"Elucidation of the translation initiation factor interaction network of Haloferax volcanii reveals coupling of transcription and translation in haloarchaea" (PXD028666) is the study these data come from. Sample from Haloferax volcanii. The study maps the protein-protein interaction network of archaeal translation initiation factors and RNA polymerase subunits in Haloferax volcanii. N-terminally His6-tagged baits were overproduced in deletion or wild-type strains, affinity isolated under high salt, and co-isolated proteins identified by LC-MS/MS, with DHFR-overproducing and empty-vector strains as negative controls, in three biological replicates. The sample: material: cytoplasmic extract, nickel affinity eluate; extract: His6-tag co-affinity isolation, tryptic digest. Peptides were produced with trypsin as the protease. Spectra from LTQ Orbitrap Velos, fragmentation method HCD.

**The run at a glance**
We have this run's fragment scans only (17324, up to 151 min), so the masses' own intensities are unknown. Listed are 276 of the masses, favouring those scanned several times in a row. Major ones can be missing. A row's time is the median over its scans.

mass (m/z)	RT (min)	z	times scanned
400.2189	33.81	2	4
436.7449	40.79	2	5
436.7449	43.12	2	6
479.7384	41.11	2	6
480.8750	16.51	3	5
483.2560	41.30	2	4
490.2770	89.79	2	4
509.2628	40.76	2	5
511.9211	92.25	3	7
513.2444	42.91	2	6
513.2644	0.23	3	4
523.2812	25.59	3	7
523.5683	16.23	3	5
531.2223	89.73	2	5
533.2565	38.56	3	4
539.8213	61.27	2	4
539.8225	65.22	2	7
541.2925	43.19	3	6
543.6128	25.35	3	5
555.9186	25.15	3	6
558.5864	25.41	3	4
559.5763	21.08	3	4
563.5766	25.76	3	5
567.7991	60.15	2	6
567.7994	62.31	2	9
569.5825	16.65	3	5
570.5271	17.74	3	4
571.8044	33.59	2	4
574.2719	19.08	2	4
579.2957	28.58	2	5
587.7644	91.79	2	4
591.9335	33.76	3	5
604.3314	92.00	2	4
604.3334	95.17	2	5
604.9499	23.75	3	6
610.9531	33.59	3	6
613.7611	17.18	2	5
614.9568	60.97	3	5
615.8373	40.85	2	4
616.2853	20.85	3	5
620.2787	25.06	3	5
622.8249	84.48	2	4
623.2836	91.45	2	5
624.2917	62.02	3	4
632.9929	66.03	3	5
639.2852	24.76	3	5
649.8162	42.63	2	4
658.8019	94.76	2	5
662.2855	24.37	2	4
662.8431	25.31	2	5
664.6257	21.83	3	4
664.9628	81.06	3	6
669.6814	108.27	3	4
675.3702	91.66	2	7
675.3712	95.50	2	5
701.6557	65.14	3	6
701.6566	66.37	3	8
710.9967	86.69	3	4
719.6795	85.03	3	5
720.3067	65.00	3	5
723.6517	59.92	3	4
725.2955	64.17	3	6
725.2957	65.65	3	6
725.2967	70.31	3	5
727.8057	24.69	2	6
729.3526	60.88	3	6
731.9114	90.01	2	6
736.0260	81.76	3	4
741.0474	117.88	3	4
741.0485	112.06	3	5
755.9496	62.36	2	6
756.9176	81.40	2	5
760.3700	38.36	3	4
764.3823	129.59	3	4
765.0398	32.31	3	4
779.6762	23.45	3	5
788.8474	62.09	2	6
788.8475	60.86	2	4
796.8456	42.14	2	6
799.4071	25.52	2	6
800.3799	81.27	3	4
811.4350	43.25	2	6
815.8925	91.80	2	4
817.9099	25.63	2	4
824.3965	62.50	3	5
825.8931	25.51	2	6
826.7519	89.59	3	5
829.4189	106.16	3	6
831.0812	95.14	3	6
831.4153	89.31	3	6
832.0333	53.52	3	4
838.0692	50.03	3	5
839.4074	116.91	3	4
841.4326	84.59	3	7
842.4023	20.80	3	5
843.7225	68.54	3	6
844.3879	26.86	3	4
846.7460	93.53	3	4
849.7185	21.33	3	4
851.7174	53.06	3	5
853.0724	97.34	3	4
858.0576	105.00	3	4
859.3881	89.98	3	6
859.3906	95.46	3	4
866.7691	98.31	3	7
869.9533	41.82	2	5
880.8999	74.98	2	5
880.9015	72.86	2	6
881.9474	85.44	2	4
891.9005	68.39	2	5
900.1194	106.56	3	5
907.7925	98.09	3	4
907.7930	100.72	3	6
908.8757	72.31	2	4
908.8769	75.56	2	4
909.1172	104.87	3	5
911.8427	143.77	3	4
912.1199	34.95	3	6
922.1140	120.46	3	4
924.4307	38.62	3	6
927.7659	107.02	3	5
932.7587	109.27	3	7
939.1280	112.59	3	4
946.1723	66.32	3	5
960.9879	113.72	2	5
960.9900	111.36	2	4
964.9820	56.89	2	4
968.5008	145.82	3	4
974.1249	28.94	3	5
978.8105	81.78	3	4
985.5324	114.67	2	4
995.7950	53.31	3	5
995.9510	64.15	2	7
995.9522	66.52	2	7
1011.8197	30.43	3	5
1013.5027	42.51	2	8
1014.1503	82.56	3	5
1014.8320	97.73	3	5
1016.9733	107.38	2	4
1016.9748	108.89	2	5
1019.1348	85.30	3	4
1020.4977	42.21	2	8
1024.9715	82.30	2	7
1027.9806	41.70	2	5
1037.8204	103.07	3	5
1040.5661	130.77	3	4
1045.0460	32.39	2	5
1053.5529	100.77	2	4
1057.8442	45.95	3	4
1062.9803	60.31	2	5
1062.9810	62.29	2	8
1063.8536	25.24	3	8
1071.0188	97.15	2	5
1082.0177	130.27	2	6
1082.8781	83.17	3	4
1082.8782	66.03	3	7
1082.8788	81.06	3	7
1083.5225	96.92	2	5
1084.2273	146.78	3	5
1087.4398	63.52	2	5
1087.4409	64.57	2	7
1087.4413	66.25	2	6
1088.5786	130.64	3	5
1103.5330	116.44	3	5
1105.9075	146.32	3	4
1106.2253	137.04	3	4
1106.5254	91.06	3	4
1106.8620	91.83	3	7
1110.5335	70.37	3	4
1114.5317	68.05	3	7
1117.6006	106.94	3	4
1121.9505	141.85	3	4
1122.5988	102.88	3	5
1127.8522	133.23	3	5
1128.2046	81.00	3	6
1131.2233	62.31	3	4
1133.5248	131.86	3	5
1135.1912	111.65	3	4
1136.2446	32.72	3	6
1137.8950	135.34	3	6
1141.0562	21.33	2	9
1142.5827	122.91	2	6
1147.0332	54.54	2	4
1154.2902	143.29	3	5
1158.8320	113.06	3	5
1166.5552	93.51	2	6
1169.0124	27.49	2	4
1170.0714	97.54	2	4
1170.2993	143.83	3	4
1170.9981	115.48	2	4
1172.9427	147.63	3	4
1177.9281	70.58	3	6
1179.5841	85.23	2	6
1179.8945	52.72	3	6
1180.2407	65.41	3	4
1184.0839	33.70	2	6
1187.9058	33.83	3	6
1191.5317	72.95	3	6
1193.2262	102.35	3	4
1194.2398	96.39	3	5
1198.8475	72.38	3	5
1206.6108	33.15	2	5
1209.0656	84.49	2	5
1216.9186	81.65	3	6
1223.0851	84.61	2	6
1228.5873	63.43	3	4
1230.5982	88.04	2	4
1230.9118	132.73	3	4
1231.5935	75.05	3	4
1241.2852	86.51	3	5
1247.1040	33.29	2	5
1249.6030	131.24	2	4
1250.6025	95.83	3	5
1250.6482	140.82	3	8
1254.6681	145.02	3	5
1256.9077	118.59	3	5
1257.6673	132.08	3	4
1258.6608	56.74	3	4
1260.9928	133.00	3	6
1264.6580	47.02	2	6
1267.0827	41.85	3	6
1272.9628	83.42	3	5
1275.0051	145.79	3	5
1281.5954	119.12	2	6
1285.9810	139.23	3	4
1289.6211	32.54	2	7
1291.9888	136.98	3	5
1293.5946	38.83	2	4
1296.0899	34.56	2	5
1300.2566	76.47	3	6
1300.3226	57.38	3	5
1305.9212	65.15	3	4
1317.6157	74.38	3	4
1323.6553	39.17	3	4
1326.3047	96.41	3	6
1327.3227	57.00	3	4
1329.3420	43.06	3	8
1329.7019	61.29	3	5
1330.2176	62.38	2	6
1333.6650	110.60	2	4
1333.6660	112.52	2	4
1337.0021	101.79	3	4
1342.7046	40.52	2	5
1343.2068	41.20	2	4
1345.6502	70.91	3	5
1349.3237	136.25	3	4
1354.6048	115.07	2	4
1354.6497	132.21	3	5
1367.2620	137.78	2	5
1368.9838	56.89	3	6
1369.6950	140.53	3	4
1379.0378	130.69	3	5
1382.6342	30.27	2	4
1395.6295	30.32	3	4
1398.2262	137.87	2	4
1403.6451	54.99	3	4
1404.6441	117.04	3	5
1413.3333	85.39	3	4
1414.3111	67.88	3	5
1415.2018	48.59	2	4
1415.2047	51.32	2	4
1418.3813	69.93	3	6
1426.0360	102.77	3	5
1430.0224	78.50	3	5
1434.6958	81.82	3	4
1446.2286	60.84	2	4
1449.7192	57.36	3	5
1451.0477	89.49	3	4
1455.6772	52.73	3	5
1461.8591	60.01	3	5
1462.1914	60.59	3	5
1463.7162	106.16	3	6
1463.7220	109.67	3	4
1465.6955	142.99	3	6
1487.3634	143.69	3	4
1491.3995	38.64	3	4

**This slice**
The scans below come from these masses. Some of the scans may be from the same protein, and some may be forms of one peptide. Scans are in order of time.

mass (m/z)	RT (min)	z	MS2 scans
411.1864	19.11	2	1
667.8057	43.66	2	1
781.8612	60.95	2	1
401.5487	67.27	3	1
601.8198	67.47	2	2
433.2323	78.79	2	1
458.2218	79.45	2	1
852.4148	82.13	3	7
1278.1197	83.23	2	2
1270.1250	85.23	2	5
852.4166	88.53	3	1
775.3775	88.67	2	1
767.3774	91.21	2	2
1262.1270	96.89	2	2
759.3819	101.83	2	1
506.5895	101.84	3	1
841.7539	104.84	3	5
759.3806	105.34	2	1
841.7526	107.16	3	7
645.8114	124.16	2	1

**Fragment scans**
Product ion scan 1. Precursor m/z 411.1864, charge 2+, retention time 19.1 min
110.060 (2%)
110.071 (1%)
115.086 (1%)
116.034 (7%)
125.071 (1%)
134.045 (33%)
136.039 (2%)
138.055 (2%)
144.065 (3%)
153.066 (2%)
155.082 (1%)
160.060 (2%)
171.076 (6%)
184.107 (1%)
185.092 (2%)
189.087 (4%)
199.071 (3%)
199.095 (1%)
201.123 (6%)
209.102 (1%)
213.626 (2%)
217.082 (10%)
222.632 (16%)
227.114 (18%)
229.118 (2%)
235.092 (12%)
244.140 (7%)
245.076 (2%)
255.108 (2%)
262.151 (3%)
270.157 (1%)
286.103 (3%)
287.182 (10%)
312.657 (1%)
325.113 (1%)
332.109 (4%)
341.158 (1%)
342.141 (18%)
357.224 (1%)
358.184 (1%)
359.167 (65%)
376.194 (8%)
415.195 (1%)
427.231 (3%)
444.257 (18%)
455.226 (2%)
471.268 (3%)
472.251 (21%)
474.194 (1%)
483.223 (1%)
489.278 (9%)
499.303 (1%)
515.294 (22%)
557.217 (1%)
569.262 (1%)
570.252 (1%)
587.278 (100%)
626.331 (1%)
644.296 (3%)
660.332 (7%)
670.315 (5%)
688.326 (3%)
Rank 1: SRDIDTD
Certainty: 98%
From: NUDIX domain-containing protein (JK351_12485, A0A8T5C3S2)
Ion assignments:
  116.034 y1-H2O
  134.045 y1
  201.123 internal-DI-CO
  217.082 y2-H2O
  227.114 b2-NH3
  229.118 internal-DI
  235.092 y2
  244.140 b2
  332.109 y3-H2O
  341.158 b3-H2O
  342.141 b3-NH3
  359.167 b3
  444.257 a4
  455.226 b4-NH3
  472.251 b4
  569.262 b5-H2O
  570.252 b5-NH3
  587.278 b5
  660.332 a6
  670.315 b6-H2O
  688.326 b6

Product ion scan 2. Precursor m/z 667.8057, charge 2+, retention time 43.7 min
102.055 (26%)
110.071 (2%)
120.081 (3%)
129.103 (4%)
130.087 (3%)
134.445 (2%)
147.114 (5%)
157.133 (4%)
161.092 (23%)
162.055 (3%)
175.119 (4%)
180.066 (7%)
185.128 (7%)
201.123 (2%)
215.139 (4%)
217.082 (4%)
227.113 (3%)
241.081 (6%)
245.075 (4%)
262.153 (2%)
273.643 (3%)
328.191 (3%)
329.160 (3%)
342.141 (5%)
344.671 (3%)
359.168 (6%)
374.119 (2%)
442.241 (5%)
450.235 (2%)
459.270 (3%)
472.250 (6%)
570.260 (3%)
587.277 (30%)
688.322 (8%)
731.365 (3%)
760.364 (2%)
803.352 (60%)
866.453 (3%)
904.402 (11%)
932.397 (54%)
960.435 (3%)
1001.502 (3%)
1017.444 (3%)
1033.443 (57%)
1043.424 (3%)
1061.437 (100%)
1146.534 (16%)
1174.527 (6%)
Compared with scan 1, this peptide measures about 513.24 Da heavier. Shared peaks include that scan's b3, b4, b5 and b6.
Rank 1: SRDIDTDEELAA
Certainty: 99%
From: NUDIX domain-containing protein (JK351_12485, A0A8T5C3S2)
Ion assignments:
  102.055 immonium E
  157.133 internal-LA-CO
  161.092 y2
  185.128 internal-LA
  217.082 internal-DT
  227.113 b2-NH3
  245.075 internal-DE
  342.141 b3-NH3
  344.671 b6++
  359.168 b3
  374.119 internal-DEE
  472.250 b4
  587.277 b5
  688.322 b6
  803.352 b7
  904.402 a8
  932.397 b8
  1033.443 a9
  1043.424 b9-H2O
  1061.437 b9
  1174.527 b10

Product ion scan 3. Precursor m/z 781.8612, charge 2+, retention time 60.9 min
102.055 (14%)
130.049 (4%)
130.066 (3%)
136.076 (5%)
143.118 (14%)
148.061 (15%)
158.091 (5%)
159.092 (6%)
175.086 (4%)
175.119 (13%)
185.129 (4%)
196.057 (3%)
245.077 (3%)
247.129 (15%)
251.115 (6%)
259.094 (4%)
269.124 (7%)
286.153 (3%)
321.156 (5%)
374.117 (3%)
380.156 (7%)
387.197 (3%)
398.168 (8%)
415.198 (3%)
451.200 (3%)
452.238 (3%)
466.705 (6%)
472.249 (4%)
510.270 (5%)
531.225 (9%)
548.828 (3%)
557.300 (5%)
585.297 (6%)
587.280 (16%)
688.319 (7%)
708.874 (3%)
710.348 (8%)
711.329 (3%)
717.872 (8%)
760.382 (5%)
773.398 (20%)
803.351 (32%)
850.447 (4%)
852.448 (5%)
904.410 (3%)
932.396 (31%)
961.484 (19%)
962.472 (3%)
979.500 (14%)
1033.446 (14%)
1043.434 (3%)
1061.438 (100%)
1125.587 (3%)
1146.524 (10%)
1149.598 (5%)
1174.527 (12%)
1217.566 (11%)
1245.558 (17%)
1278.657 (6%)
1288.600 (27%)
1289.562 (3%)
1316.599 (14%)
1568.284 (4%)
Compared with scan 2, this peptide measures about 228.11 Da heavier. Shared peaks include scan 2's b4, b5, b6, b7, b8, b9 and b10.
Rank 1: SRDIDTDEELAAVE
Certainty: 99%
From: NUDIX domain-containing protein (JK351_12485, A0A8T5C3S2)
Ion assignments:
  102.055 immonium E
  130.049 y1-H2O
  148.061 y1
  185.129 internal-LA
  245.077 internal-DE
  247.129 y2
  259.094 internal-EE
  374.117 internal-DEE
  466.705 b8++
  472.249 b4
  531.225 b9++
  587.280 b5
  688.319 b6
  760.382 y7
  803.351 b7
  932.396 b8
  1033.446 a9
  1043.434 b9-H2O
  1061.438 b9
  1146.524 a10
  1174.527 b10
  1217.566 a11
  1245.558 b11
  1288.600 a12
  1316.599 b12

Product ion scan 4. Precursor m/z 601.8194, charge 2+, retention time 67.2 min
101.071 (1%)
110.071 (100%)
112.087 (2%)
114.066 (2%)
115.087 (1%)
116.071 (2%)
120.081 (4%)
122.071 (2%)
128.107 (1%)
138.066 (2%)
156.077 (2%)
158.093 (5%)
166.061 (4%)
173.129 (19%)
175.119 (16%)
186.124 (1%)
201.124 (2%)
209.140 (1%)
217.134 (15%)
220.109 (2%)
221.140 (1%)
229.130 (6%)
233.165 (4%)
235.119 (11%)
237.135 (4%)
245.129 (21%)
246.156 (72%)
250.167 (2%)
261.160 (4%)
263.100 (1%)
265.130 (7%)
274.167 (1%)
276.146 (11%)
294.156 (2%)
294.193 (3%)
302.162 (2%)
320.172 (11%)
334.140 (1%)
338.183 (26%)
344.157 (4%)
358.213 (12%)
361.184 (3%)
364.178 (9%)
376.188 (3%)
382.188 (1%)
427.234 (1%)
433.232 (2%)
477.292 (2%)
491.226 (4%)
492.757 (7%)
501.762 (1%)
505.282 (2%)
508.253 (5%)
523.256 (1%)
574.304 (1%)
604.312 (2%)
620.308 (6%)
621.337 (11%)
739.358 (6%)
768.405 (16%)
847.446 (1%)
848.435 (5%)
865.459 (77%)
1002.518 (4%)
Rank 1: TVHPFLFDAR
Certainty: 99%
From: NUDIX domain-containing protein (JK351_12485, A0A8T5C3S2)
Ion assignments:
  110.071 immonium H
  112.087 immonium R-NH3
  120.081 immonium F
  158.093 y1-NH3
  173.129 a2
  175.119 y1
  201.124 b2
  209.140 internal-VH-CO
  217.134 internal-PF-CO
  229.130 y2-NH3
  233.165 internal-FL-CO
  235.119 internal-HP
  237.135 internal-VH
  245.129 internal-PF
  246.156 y2
  261.160 internal-FL
  320.172 b3-H2O
  334.140 internal-FDA
  338.183 b3
  344.157 y3-NH3
  358.213 internal-PFL
  361.184 y3
  376.188 internal-LFD
  382.188 internal-HPF
  433.232 y7++
  491.226 y4-NH3
  492.757 y8-H2O++
  501.762 y8++
  505.282 internal-PFLF
  508.253 y4
  523.256 internal-FLFD
  604.312 y5-NH3
  620.308 internal-PFLFD
  621.337 y5
  768.405 y6
  847.446 y7-H2O
  848.435 y7-NH3
  865.459 y7
  1002.518 y8

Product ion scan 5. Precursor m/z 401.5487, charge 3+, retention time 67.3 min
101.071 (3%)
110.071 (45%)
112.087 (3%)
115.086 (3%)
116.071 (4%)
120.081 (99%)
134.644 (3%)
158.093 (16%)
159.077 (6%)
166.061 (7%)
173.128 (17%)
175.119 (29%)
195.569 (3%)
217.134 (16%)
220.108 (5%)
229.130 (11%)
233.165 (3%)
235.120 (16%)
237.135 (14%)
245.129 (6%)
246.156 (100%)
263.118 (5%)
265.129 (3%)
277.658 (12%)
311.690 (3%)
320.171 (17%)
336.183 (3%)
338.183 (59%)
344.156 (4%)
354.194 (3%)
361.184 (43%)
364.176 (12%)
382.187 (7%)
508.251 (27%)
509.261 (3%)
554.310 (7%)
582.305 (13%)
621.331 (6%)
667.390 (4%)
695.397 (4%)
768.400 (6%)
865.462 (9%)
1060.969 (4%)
The same neutral mass as scan 4, at another charge and at about the same time. Shared peaks include scan 4's b3, y1, y2, y3, y4, y5, y6 and y7.
Rank 1: TVHPFLFDAR
Certainty: 99%
From: NUDIX domain-containing protein (JK351_12485, A0A8T5C3S2)
Ion assignments:
  110.071 immonium H
  112.087 immonium R-NH3
  120.081 immonium F
  158.093 y1-NH3
  173.128 a2
  175.119 y1
  217.134 internal-PF-CO
  229.130 y2-NH3
  235.120 internal-HP
  237.135 internal-VH
  245.129 internal-PF
  246.156 y2
  320.171 b3-H2O
  338.183 b3
  344.156 y3-NH3
  361.184 y3
  382.187 internal-HPF
  508.251 y4
  554.310 a5
  582.305 b5
  621.331 y5
  768.400 y6
  865.462 y7

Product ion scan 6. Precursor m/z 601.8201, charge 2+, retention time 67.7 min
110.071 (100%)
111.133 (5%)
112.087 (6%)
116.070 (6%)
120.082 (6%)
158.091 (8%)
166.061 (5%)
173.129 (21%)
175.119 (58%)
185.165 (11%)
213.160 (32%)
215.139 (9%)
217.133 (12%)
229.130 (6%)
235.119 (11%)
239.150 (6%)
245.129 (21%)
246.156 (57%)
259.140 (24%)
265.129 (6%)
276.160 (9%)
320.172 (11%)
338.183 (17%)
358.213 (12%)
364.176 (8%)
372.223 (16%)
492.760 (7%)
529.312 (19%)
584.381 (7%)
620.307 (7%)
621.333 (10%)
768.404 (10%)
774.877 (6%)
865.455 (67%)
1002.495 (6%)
The same neutral mass as scan 5, at another charge and at about the same time. Shared peaks include that scan's b3, y1, y2, y5, y6 and y7.
Rank 1: TVHPFLFDAR
Certainty: 99%
From: NUDIX domain-containing protein (JK351_12485, A0A8T5C3S2)
Ion assignments:
  110.071 immonium H
  112.087 immonium R-NH3
  120.082 immonium F
  158.091 y1-NH3
  173.129 a2
  175.119 y1
  217.133 internal-PF-CO
  229.130 y2-NH3
  235.119 internal-HP
  245.129 internal-PF
  246.156 y2
  320.172 b3-H2O
  338.183 b3
  358.213 internal-PFL
  492.760 y8-H2O++
  620.307 internal-PFLFD
  621.333 y5
  768.404 y6
  865.455 y7

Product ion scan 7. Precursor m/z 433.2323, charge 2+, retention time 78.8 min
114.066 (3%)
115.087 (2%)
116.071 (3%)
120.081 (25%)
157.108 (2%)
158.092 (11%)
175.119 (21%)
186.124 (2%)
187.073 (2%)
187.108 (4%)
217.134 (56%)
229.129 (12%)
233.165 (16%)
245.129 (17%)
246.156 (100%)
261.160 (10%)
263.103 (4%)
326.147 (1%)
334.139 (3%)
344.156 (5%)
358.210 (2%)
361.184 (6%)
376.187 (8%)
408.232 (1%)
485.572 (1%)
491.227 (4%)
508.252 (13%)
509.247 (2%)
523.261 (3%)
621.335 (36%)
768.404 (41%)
Against scan 4, this peptide measures about 337.17 Da lighter. Recurring here: scan 4's y1, y2, y3, y4, y5 and y6.
Rank 1: PFLFDAR
Certainty: 99%
From: NUDIX domain-containing protein (JK351_12485, A0A8T5C3S2)
Ion assignments:
  120.081 immonium F
  157.108 y1-H2O
  158.092 y1-NH3
  175.119 y1
  187.073 internal-DA
  217.134 a2
  229.129 y2-NH3
  233.165 internal-FL-CO
  245.129 b2
  246.156 y2
  261.160 internal-FL
  263.103 internal-FD
  334.139 internal-FDA
  344.156 y3-NH3
  358.210 b3
  361.184 y3
  376.187 internal-LFD
  491.227 y4-NH3
  508.252 y4
  621.335 y5
  768.404 y6

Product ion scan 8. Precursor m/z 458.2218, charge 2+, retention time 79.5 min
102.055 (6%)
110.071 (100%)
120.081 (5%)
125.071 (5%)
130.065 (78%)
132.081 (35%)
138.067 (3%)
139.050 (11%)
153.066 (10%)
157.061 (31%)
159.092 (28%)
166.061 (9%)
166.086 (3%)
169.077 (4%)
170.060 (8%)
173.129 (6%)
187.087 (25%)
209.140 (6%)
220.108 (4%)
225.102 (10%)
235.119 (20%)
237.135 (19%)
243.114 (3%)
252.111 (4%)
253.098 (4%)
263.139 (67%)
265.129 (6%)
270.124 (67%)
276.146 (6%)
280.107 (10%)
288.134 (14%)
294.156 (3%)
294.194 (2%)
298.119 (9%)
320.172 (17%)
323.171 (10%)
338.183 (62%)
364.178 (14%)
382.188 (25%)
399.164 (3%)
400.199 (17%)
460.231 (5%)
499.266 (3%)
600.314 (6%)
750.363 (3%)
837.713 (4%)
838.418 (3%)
Rank 1: EWTVHPF
Certainty: 99%
From: NUDIX domain-containing protein (JK351_12485, A0A8T5C3S2)
Ion assignments:
  102.055 a1
  110.071 immonium H
  120.081 immonium F
  159.092 immonium W
  166.086 y1
  263.139 y2
  288.134 a2
  298.119 b2-H2O
  320.172 internal-TVH-H2O
  338.183 internal-TVH
  382.188 y3-H2O
  399.164 b3-H2O
  400.199 y3
  499.266 y4
  600.314 y5
  750.363 b6

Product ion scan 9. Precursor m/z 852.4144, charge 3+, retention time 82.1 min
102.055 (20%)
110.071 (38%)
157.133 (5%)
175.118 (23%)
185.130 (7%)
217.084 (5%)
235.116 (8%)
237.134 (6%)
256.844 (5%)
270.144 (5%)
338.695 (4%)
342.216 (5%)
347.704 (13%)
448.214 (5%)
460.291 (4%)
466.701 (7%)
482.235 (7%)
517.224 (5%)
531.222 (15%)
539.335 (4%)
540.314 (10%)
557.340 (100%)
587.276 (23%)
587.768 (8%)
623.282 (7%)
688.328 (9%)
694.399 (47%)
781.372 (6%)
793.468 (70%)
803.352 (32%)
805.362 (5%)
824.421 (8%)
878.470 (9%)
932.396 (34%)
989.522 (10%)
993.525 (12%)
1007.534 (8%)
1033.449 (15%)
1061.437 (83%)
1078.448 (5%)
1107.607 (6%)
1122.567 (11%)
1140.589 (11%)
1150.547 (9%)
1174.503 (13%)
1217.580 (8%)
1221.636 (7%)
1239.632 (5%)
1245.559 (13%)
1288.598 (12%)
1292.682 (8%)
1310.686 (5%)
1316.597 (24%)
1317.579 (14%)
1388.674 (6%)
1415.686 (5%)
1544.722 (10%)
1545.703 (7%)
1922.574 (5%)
Relative to scan 3, the neutral mass is about 992.51 Da heavier. The peaks in common include scan 3's b6, b7, b8, b8++, b9, b9++, b11 and b12. Moved by the same mass: scan 3's y1 to 1140.589 (y9 here), y2 to 1239.632 (y10 here).
Rank 1: SRDIDTDEELAAVEW[Dioxidation]VHPTAIR
Certainty: 90%
From: NUDIX domain-containing protein (JK351_12485, A0A8T5C3S2)
Ion assignments:
  102.055 immonium E
  110.071 immonium H
  157.133 internal-LA-CO
  175.118 y1
  185.130 internal-LA
  217.084 internal-DT
  237.134 internal-VH
  270.144 internal-PTA
  338.695 y6-H2O++
  342.216 y3-NH3
  347.704 y6++
  460.291 y4
  466.701 b8++
  531.222 b9++
  539.335 y5-H2O
  540.314 y5-NH3
  557.340 y5
  587.276 b5
  587.768 b10++
  623.282 b11++
  688.328 b6
  694.399 y6
  793.468 y7
  803.352 b7
  932.396 b8
  993.525 y8-H2O
  1033.449 a9
  1061.437 b9
  1122.567 y9-H2O
  1140.589 y9
  1221.636 y10-H2O
  1239.632 y10
  1245.559 b11
  1288.598 a12
  1292.682 y11-H2O
  1310.686 y11
  1316.597 b12
  1544.722 b14

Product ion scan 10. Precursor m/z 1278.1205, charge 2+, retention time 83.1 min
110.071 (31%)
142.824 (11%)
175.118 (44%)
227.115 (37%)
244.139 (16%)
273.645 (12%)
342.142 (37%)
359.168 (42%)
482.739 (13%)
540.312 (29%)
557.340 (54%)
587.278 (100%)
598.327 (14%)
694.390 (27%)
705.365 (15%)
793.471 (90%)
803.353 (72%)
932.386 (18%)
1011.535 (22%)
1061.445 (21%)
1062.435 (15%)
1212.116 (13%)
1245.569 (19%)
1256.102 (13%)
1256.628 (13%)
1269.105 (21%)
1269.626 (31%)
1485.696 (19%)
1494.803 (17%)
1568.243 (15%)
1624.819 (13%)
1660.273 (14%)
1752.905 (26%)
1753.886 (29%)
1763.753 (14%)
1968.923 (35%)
The same neutral mass as scan 9, in a different charge state. Shared peaks include that scan's b7, b8, b9, b11, y1, y5, y6 and y7.
Rank 1: SRDIDTDEELAAVEW[Dioxidation]VHPTAIR
Certainty: 90%
From: NUDIX domain-containing protein (JK351_12485, A0A8T5C3S2)
Ion assignments:
  110.071 immonium H
  175.118 y1
  227.115 b2-NH3
  244.139 b2
  342.142 b3-NH3
  359.168 b3
  540.312 y5-NH3
  557.340 y5
  587.278 b5
  694.390 y6
  793.471 y7
  803.353 b7
  932.386 b8
  1011.535 y8
  1061.445 b9
  1245.569 b11
  1269.105 precursor-H2O++
  1269.626 precursor-NH3++
  1494.803 y13
  1752.905 y15

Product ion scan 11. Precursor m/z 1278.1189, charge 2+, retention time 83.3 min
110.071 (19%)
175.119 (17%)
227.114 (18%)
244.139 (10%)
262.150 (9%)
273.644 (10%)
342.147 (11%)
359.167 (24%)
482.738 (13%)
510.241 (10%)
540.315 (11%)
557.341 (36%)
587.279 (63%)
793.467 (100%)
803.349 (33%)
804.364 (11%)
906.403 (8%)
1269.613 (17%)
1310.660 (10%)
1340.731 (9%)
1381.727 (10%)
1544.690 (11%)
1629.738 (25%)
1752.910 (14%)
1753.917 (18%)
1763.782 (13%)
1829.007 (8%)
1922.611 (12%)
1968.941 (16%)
Rank 1: SRDIDTDEELAAVEW[Dioxidation]VHPTAIR
Certainty: 40%
From: NUDIX domain-containing protein (JK351_12485, A0A8T5C3S2), if the peptide is right
Ion assignments:
  110.071 immonium H
  175.119 y1
  227.114 b2-NH3
  244.139 b2
  342.147 b3-NH3
  359.167 b3
  540.315 y5-NH3
  557.341 y5
  587.279 b5
  793.467 y7
  803.349 b7
  1269.613 precursor-NH3++
  1310.660 y11
  1381.727 y12
  1544.690 b14
  1752.910 y15
  1753.917 y15 isotope
  1968.941 y17

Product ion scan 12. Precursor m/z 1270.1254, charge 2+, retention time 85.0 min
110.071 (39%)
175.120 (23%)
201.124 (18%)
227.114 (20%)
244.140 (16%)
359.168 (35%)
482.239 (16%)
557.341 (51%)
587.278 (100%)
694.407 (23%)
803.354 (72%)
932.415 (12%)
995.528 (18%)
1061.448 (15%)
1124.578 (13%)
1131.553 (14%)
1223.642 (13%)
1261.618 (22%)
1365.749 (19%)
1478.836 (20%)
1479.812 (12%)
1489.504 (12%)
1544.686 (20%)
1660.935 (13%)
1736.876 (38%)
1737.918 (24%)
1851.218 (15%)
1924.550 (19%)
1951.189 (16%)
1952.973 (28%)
Compared with scan 9, the neutral mass is about 15.99 Da lighter. Recurring here: that scan's b5, b7, b9, y1, y5 and y6. Shifted by that mass: scan 9's y10 to 1223.642.
Rank 1: SRDIDTDEELAAVEW[Oxidation]VHPTAIR
Certainty: 75%
From: NUDIX domain-containing protein (JK351_12485, A0A8T5C3S2), if the peptide is right
Ion assignments:
  110.071 immonium H
  175.120 y1
  227.114 b2-NH3
  244.140 b2
  359.168 b3
  557.341 y5
  587.278 b5
  694.407 y6
  803.354 b7
  995.528 y8
  1061.448 b9
  1124.578 y9
  1223.642 y10
  1261.618 precursor-NH3++
  1365.749 y12
  1478.836 y13
  1544.686 b14
  1736.876 y15
  1952.973 y17

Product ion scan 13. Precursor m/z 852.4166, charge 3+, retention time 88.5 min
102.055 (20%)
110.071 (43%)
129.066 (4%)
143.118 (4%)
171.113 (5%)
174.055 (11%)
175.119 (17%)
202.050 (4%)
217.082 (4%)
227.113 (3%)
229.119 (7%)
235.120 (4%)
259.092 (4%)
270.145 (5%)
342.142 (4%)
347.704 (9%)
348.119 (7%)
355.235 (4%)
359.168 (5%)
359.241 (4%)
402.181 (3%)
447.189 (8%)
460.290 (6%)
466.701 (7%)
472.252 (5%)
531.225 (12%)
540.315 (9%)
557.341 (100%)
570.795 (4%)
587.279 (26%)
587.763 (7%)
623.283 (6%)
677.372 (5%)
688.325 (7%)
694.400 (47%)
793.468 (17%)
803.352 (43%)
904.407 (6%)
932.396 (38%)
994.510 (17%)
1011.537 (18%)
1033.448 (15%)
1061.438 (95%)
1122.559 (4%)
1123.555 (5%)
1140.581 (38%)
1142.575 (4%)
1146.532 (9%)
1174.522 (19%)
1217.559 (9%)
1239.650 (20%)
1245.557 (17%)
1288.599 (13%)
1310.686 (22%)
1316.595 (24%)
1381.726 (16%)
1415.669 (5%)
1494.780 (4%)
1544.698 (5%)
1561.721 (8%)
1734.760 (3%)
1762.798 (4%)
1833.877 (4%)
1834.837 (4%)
Same neutral mass as scan 10, in a different charge state, but 5 min later. Shared peaks include that scan's b8, b9, b11, y1, y5, y6, y7 and y8.
Rank 1: SRDIDTDEELAAVEW[Dioxidation]VHPTAIR
Certainty: 90%
From: NUDIX domain-containing protein (JK351_12485, A0A8T5C3S2)
Ion assignments:
  102.055 immonium E
  110.071 immonium H
  143.118 internal-AV-CO
  171.113 internal-AV
  175.119 y1
  217.082 internal-DT
  227.113 b2-NH3
  229.119 internal-DI
  235.120 internal-HP
  259.092 internal-EE
  270.145 internal-PTA
  342.142 b3-NH3
  347.704 y6++
  348.119 internal-EW[Dioxidation]
  355.235 internal-LAAV
  359.168 b3
  359.241 y3
  402.181 b7++
  447.189 internal-VEW[Dioxidation]
  460.290 y4
  466.701 b8++
  472.252 b4
  531.225 b9++
  540.315 y5-NH3
  557.341 y5
  570.795 y9++
  587.279 b5
  587.763 b10++
  623.283 b11++
  677.372 y6-NH3
  688.325 b6
  694.400 y6
  793.468 y7
  803.352 b7
  904.407 a8
  932.396 b8
  994.510 y8-NH3
  1011.537 y8
  1033.448 a9
  1061.438 b9
  1122.559 y9-H2O
  1123.555 y9-NH3
  1140.581 y9
  1146.532 a10
  1174.522 b10
  1217.559 a11
  1239.650 y10
  1245.557 b11
  1288.599 a12
  1310.686 y11
  1316.595 b12
  1381.726 y12
  1415.669 b13
  1544.698 b14

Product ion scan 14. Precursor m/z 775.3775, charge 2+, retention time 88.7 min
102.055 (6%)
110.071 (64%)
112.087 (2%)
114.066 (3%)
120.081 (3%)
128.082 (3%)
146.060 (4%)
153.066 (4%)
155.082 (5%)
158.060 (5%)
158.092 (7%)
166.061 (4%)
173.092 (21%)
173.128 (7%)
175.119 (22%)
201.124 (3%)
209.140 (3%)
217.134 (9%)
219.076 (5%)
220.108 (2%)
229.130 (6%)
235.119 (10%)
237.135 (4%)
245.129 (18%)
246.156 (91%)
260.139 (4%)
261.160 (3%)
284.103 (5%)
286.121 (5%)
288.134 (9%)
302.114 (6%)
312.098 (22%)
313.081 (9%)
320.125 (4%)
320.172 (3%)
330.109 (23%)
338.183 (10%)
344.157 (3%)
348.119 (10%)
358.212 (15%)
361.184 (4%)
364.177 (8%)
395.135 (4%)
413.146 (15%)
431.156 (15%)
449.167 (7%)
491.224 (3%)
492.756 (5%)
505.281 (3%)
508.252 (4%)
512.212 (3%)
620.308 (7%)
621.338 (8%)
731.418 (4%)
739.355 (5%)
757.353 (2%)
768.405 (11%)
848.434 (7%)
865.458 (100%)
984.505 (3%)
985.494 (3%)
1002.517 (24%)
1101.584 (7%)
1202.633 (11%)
Relative to scan 6, the neutral mass is about 347.11 Da heavier. Shared peaks include that scan's y1, y2, y5, y6 and y7.
Rank 1: EW[Dioxidation]TVHPFLFDAR
Certainty: 90%
From: NUDIX domain-containing protein (JK351_12485, A0A8T5C3S2)
Ion assignments:
  102.055 a1
  110.071 immonium H
  112.087 immonium R-NH3
  120.081 immonium F
  158.092 y1-NH3
  173.128 internal-TV-CO
  175.119 y1
  201.124 internal-TV
  209.140 internal-VH-CO
  217.134 internal-PF-CO
  229.130 y2-NH3
  235.119 internal-HP
  237.135 internal-VH
  245.129 internal-PF
  246.156 y2
  261.160 internal-FL
  320.125 a2
  320.172 internal-TVH-H2O
  330.109 b2-H2O
  338.183 internal-TVH
  344.157 y3-NH3
  348.119 b2
  358.212 internal-PFL
  361.184 y3
  431.156 b3-H2O
  449.167 b3
  491.224 y4-NH3
  492.756 y8-H2O++
  505.281 internal-PFLF
  508.252 y4
  620.308 internal-PFLFD
  621.338 y5
  768.405 y6
  848.434 y7-NH3
  865.458 y7
  984.505 y8-H2O
  985.494 y8-NH3
  1002.517 y8
  1101.584 y9
  1202.633 y10

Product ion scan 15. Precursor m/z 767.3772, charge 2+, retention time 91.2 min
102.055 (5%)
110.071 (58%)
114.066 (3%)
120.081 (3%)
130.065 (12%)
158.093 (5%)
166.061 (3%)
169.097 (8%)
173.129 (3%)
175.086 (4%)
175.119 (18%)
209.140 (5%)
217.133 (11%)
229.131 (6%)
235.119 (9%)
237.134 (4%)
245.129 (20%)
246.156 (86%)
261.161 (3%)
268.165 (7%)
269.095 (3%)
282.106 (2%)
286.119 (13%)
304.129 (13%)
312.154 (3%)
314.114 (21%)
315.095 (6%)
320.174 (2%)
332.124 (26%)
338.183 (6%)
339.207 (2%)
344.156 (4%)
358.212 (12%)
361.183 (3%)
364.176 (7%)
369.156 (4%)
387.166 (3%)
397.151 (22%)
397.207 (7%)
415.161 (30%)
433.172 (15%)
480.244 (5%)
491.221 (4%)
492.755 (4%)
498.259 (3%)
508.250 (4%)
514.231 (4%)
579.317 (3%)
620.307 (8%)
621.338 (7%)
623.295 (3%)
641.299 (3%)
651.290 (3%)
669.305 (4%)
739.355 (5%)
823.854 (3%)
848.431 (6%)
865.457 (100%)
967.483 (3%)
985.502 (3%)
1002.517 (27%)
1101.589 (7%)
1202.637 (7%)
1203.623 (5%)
Relative to scan 14, the neutral mass is about 16.00 Da lighter. The peaks in common include that scan's y2, y3, y4, y5, y7, y8, y9 and y10. Shifted by that mass: that scan's b2 to 332.124, b3 to 433.172.
Rank 1: EW[Oxidation]TVHPFLFDAR
Certainty: 75%
From: NUDIX domain-containing protein (JK351_12485, A0A8T5C3S2), if the peptide is right
Ion assignments:
  102.055 a1
  110.071 immonium H
  120.081 immonium F
  158.093 y1-NH3
  175.119 y1
  209.140 internal-VH-CO
  217.133 internal-PF-CO
  229.131 y2-NH3
  235.119 internal-HP
  237.134 internal-VH
  245.129 internal-PF
  246.156 y2
  261.161 internal-FL
  304.129 a2
  314.114 b2-H2O
  320.174 internal-TVH-H2O
  332.124 b2
  338.183 internal-TVH
  344.156 y3-NH3
  358.212 internal-PFL
  361.183 y3
  415.161 b3-H2O
  433.172 b3
  491.221 y4-NH3
  492.755 y8-H2O++
  508.250 y4
  514.231 b4-H2O
  620.307 internal-PFLFD
  621.338 y5
  651.290 b5-H2O
  669.305 b5
  848.431 y7-NH3
  865.457 y7
  1002.517 y8
  1101.589 y9
  1202.637 y10

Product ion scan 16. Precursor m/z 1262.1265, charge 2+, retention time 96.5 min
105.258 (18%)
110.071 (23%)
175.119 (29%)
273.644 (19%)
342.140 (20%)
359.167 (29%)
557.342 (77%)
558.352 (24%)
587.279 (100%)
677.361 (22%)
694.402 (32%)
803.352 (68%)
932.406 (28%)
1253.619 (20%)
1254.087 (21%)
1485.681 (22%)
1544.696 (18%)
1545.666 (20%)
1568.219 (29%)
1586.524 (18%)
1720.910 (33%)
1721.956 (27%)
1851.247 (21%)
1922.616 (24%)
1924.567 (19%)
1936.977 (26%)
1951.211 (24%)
Compared with scan 9, the neutral mass is about 31.98 Da lighter. Recurring here: scan 9's b5, b7, b8, b14, y1, y5 and y6.
Rank 1: SRDIDTDEELAAVEWVHPTAIR
Certainty: 90%
From: NUDIX domain-containing protein (JK351_12485, A0A8T5C3S2)
Ion assignments:
  110.071 immonium H
  175.119 y1
  342.140 b3-NH3
  359.167 b3
  557.342 y5
  587.279 b5
  694.402 y6
  803.352 b7
  932.406 b8
  1253.619 precursor-NH3++
  1544.696 b14
  1720.910 y15
  1936.977 y17

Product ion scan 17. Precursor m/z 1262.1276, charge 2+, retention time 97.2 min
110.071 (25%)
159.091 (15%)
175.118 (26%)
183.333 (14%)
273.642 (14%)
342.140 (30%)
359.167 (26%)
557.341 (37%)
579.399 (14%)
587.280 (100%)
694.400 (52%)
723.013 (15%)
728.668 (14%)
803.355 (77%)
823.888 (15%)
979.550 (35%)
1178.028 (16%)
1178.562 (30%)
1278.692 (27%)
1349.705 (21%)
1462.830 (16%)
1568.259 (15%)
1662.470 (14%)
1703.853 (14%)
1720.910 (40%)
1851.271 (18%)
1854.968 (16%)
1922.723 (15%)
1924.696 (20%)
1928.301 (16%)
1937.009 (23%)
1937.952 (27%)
Same precursor as scan 16. The peaks in common include scan 16's b3, b5, b7, y1, y5, y6, y15 and y17.
Rank 1: SRDIDTDEELAAVEWVHPTAIR
Certainty: 90%
From: NUDIX domain-containing protein (JK351_12485, A0A8T5C3S2)
Ion assignments:
  110.071 immonium H
  159.091 immonium W
  175.118 y1
  342.140 b3-NH3
  359.167 b3
  557.341 y5
  587.280 b5
  694.400 y6
  803.355 b7
  979.550 y8
  1278.692 y11
  1462.830 y13
  1720.910 y15
  1937.009 y17

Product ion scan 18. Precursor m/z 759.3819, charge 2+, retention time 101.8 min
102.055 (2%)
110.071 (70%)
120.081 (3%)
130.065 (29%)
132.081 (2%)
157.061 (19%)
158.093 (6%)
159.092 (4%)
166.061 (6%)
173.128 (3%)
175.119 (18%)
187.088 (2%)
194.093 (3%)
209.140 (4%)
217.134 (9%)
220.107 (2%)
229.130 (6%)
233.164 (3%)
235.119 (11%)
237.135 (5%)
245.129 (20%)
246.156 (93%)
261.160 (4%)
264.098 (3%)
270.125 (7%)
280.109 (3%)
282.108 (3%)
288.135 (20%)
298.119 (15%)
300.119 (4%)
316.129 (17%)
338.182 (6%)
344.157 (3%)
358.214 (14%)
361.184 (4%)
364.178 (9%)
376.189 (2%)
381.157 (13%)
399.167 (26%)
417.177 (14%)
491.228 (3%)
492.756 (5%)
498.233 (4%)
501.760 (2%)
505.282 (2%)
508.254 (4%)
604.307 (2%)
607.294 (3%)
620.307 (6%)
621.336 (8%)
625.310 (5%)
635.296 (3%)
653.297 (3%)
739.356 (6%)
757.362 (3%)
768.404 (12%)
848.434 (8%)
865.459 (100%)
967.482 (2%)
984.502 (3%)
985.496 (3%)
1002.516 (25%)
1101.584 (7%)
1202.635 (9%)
Against scan 14, this peptide measures about 31.99 Da lighter. The peaks in common include that scan's y3, y4, y5, y6, y7, y8, y9 and y10. Moved by the same mass: that scan's b2 to 316.129, b3 to 417.177.
Rank 1: EWTVHPFLFDAR
Certainty: 99%
From: NUDIX domain-containing protein (JK351_12485, A0A8T5C3S2)
Ion assignments:
  102.055 a1
  110.071 immonium H
  120.081 immonium F
  158.093 y1-NH3
  159.092 immonium W
  175.119 y1
  209.140 internal-VH-CO
  217.134 internal-PF-CO
  229.130 y2-NH3
  233.164 internal-FL-CO
  235.119 internal-HP
  237.135 internal-VH
  245.129 internal-PF
  246.156 y2
  261.160 internal-FL
  288.135 a2
  298.119 b2-H2O
  316.129 b2
  338.182 internal-TVH
  344.157 y3-NH3
  358.214 internal-PFL
  361.184 y3
  376.189 y6-NH3++
  399.167 b3-H2O
  417.177 b3
  491.228 y4-NH3
  492.756 y8-H2O++
  498.233 b4-H2O
  501.760 y8++
  505.282 internal-PFLF
  508.254 y4
  604.307 y5-NH3
  620.307 internal-PFLFD
  621.336 y5
  635.296 b5-H2O
  768.404 y6
  848.434 y7-NH3
  865.459 y7
  984.502 y8-H2O
  985.496 y8-NH3
  1002.516 y8
  1101.584 y9
  1202.635 y10

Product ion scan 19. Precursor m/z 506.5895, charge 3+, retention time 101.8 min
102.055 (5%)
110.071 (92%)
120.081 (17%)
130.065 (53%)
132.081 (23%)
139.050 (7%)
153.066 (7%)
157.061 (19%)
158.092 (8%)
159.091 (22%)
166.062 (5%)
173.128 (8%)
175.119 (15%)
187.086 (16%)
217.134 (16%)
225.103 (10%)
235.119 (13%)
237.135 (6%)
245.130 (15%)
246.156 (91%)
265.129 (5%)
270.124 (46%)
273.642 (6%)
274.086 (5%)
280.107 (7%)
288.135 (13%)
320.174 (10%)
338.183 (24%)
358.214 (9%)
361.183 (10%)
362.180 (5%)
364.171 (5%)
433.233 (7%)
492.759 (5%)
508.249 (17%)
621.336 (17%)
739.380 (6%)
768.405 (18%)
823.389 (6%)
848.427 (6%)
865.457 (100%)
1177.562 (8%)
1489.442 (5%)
Same neutral mass as scan 18, at another charge and at about the same time. Recurring here: scan 18's y1, y2, y3, y4, y5, y6 and y7.
Rank 1: EWTVHPFLFDAR
Certainty: 99%
From: NUDIX domain-containing protein (JK351_12485, A0A8T5C3S2)
Ion assignments:
  102.055 a1
  110.071 immonium H
  120.081 immonium F
  158.092 y1-NH3
  159.091 immonium W
  175.119 y1
  217.134 internal-PF-CO
  235.119 internal-HP
  237.135 internal-VH
  245.130 internal-PF
  246.156 y2
  288.135 a2
  320.174 internal-TVH-H2O
  338.183 internal-TVH
  358.214 internal-PFL
  361.183 y3
  433.233 y7++
  492.759 y8-H2O++
  508.249 y4
  621.336 y5
  768.405 y6
  848.427 y7-NH3
  865.457 y7

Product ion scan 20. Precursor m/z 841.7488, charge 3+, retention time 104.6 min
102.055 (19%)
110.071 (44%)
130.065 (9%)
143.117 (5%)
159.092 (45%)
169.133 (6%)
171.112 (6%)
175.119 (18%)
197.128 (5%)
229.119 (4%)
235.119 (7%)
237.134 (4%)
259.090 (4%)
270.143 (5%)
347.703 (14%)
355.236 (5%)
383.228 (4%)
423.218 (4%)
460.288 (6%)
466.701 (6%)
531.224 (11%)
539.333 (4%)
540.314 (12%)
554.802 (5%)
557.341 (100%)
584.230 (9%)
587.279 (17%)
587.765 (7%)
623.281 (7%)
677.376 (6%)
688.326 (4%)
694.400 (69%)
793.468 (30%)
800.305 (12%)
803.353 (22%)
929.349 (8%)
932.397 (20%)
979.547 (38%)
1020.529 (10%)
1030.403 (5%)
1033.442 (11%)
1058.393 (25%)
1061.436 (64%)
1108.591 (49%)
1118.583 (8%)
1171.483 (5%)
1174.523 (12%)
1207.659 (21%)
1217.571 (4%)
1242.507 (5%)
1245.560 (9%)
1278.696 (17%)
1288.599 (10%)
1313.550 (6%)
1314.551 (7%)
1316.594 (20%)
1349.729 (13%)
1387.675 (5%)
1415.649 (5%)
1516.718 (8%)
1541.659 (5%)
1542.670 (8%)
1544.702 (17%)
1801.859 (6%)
Same neutral mass as scan 16, in a different charge state, but 8 min later. Recurring here: scan 16's b5, b7, b8, b14, y1, y5 and y6.
Rank 1: SRDIDTDEELAAVEWVHPTAIR
Certainty: 90%
From: NUDIX domain-containing protein (JK351_12485, A0A8T5C3S2)
Ion assignments:
  102.055 immonium E
  110.071 immonium H
  143.117 internal-AV-CO
  159.092 immonium W
  171.112 internal-AV
  175.119 y1
  229.119 internal-DI
  235.119 internal-HP
  237.134 internal-VH
  259.090 internal-EE
  270.143 internal-PTA
  347.703 y6++
  355.236 internal-LAAV
  383.228 internal-PTAI
  460.288 y4
  466.701 b8++
  531.224 b9++
  539.333 y5-H2O
  540.314 y5-NH3
  554.802 y9++
  557.341 y5
  587.279 b5
  587.765 b10++
  623.281 b11++
  677.376 y6-NH3
  688.326 b6
  694.400 y6
  793.468 y7
  803.353 b7
  932.397 b8
  979.547 y8
  1033.442 a9
  1061.436 b9
  1108.591 y9
  1174.523 b10
  1207.659 y10
  1217.571 a11
  1245.560 b11
  1278.696 y11
  1288.599 a12
  1316.594 b12
  1349.729 y12
  1516.718 a14
  1544.702 b14

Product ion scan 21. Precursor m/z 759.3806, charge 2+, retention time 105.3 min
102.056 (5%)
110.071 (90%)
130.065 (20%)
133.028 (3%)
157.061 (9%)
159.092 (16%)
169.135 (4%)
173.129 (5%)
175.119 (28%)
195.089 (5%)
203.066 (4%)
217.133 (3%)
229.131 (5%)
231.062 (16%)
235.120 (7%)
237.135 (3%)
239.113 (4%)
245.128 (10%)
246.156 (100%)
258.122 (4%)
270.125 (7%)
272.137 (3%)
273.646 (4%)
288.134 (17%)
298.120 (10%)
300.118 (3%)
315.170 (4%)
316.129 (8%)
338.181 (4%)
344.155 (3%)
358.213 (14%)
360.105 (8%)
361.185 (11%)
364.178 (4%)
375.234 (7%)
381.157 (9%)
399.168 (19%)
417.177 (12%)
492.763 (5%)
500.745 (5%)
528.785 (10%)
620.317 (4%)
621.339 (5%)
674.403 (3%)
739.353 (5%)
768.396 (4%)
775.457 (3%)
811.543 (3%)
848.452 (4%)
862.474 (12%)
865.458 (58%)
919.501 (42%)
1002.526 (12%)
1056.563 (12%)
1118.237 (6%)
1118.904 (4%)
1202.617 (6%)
The same neutral mass as scan 19, in a different charge state, but 4 min later. Shared peaks include that scan's y1, y2, y3, y5, y6 and y7.
Rank 1: EWTVHPFLFDAR
Certainty: 99%
From: NUDIX domain-containing protein (JK351_12485, A0A8T5C3S2)
Ion assignments:
  102.056 a1
  110.071 immonium H
  159.092 immonium W
  175.119 y1
  217.133 internal-PF-CO
  229.131 y2-NH3
  235.120 internal-HP
  237.135 internal-VH
  245.128 internal-PF
  246.156 y2
  288.134 a2
  298.120 b2-H2O
  316.129 b2
  338.181 internal-TVH
  344.155 y3-NH3
  358.213 internal-PFL
  361.185 y3
  399.168 b3-H2O
  417.177 b3
  492.763 y8-H2O++
  621.339 y5
  768.396 y6
  865.458 y7
  1002.526 y8
  1202.617 y10

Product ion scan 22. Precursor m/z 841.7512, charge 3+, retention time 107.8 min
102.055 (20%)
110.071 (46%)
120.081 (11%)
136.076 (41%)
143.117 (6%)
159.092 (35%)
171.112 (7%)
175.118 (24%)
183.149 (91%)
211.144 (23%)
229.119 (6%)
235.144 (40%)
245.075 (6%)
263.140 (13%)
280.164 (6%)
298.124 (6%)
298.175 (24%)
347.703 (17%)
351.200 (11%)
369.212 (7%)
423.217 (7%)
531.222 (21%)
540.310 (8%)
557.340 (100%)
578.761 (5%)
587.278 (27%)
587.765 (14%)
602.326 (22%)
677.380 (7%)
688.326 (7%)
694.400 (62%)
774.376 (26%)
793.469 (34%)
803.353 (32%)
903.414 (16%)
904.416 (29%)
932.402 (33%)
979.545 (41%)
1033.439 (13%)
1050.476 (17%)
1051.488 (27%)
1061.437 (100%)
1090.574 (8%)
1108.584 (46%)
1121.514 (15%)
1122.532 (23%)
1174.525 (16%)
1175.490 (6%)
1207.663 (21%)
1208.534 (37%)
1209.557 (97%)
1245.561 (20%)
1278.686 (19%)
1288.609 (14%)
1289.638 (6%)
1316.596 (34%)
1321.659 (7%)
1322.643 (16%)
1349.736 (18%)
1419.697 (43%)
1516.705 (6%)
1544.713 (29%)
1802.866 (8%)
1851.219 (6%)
The same neutral mass as scan 16, at another charge, but 11 min later. Shared peaks include scan 16's b5, b7, b8, b14, y1, y5 and y6.
Rank 1: SRDIDTDEELAAVEWVHPTAIR
Certainty: 99%
From: NUDIX domain-containing protein (JK351_12485, A0A8T5C3S2)
Ion assignments:
  102.055 immonium E
  110.071 immonium H
  143.117 internal-AV-CO
  159.092 immonium W
  171.112 internal-AV
  175.118 y1
  229.119 internal-DI
  245.075 internal-DE
  347.703 y6++
  423.217 internal-WVH
  531.222 b9++
  540.310 y5-NH3
  557.340 y5
  578.761 b10-H2O++
  587.278 b5
  587.765 b10++
  677.380 y6-NH3
  688.326 b6
  694.400 y6
  793.469 y7
  803.353 b7
  932.402 b8
  979.545 y8
  1033.439 a9
  1061.437 b9
  1090.574 y9-H2O
  1108.584 y9
  1174.525 b10
  1207.663 y10
  1245.561 b11
  1278.686 y11
  1288.609 a12
  1316.596 b12
  1349.736 y12
  1516.705 a14
  1544.713 b14

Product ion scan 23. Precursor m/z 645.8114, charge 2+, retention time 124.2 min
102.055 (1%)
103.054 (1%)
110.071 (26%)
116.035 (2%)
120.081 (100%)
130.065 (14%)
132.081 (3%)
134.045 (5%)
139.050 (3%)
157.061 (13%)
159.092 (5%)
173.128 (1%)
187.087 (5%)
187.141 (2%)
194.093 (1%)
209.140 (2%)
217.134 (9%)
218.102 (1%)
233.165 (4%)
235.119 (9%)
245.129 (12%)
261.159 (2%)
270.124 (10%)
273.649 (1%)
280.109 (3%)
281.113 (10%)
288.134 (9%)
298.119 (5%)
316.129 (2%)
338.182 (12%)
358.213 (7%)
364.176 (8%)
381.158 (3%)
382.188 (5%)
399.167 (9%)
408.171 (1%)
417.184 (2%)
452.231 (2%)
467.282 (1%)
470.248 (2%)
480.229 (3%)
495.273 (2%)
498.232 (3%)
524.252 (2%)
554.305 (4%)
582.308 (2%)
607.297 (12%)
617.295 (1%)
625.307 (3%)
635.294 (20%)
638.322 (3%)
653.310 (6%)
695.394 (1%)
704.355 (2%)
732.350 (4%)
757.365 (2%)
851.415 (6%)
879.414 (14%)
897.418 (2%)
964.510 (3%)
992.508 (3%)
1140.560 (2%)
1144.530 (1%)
Relative to scan 21, the neutral mass is about 227.14 Da lighter. Recurring here: scan 21's b2 and b3. Shifted by that mass: that scan's y3 to 134.045 (y1 here), y7 to 638.322 (y5 here).
Rank 1: EWTVHPFLFD
Certainty: 99%
From: NUDIX domain-containing protein (JK351_12485, A0A8T5C3S2)
Ion assignments:
  102.055 a1
  110.071 immonium H
  116.035 y1-H2O
  120.081 immonium F
  134.045 y1
  159.092 immonium W
  217.134 internal-PF-CO
  233.165 internal-FL-CO
  235.119 internal-HP
  245.129 internal-PF
  261.159 internal-FL
  281.113 y2
  288.134 a2
  298.119 b2-H2O
  316.129 b2
  338.182 internal-TVH
  358.213 internal-PFL
  382.188 internal-HPF
  399.167 b3-H2O
  417.184 b3
  495.273 internal-HPFL
  498.232 b4-H2O
  625.307 a5
  635.294 b5-H2O
  638.322 y5
  653.310 b5
  732.350 b6-H2O
  757.365 y6-H2O
  879.414 b7-H2O
  897.418 b7
  992.508 b8-H2O

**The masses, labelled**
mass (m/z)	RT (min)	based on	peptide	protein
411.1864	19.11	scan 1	SRDIDTD	NUDIX domain-containing protein (A0A8T5C3S2)
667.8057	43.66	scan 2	SRDIDTDEELAA	NUDIX domain-containing protein (A0A8T5C3S2)
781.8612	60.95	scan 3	SRDIDTDEELAAVE	NUDIX domain-containing protein (A0A8T5C3S2)
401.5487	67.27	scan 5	TVHPFLFDAR	NUDIX domain-containing protein (A0A8T5C3S2)
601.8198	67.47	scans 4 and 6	TVHPFLFDAR	NUDIX domain-containing protein (A0A8T5C3S2)
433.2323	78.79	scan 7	PFLFDAR	NUDIX domain-containing protein (A0A8T5C3S2)
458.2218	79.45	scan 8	EWTVHPF	NUDIX domain-containing protein (A0A8T5C3S2)
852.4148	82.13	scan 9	SRDIDTDEELAAVEW[Dioxidation]VHPTAIR	NUDIX domain-containing protein (A0A8T5C3S2)
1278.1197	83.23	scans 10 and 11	SRDIDTDEELAAVEW[Dioxidation]VHPTAIR	NUDIX domain-containing protein (A0A8T5C3S2)
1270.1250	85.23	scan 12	SRDIDTDEELAAVEW[Oxidation]VHPTAIR (uncertain)	NUDIX domain-containing protein (A0A8T5C3S2), if the peptide is right
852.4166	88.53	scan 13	SRDIDTDEELAAVEW[Dioxidation]VHPTAIR	NUDIX domain-containing protein (A0A8T5C3S2)
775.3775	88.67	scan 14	EW[Dioxidation]TVHPFLFDAR	NUDIX domain-containing protein (A0A8T5C3S2)
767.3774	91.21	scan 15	EW[Oxidation]TVHPFLFDAR (uncertain)	NUDIX domain-containing protein (A0A8T5C3S2), if the peptide is right
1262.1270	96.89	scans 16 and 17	SRDIDTDEELAAVEWVHPTAIR	NUDIX domain-containing protein (A0A8T5C3S2)
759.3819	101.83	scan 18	EWTVHPFLFDAR	NUDIX domain-containing protein (A0A8T5C3S2)
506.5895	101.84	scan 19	EWTVHPFLFDAR	NUDIX domain-containing protein (A0A8T5C3S2)
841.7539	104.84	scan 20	SRDIDTDEELAAVEWVHPTAIR	NUDIX domain-containing protein (A0A8T5C3S2)
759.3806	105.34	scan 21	EWTVHPFLFDAR	NUDIX domain-containing protein (A0A8T5C3S2)
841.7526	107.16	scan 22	SRDIDTDEELAAVEWVHPTAIR	NUDIX domain-containing protein (A0A8T5C3S2)
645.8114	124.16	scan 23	EWTVHPFLFD	NUDIX domain-containing protein (A0A8T5C3S2)

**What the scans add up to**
- Scans 1, 2, 3, 4, 5, 6, 7, 8, 9, 10, 13, 14, 16, 17, 18, 19, 20, 21, 22 and 23: 9 peptides of NUDIX domain-containing protein (JK351_12485, A0A8T5C3S2). These scans cover residues 81-114 of its 413 residues. Scans 11, 12 and 15 may belong here too.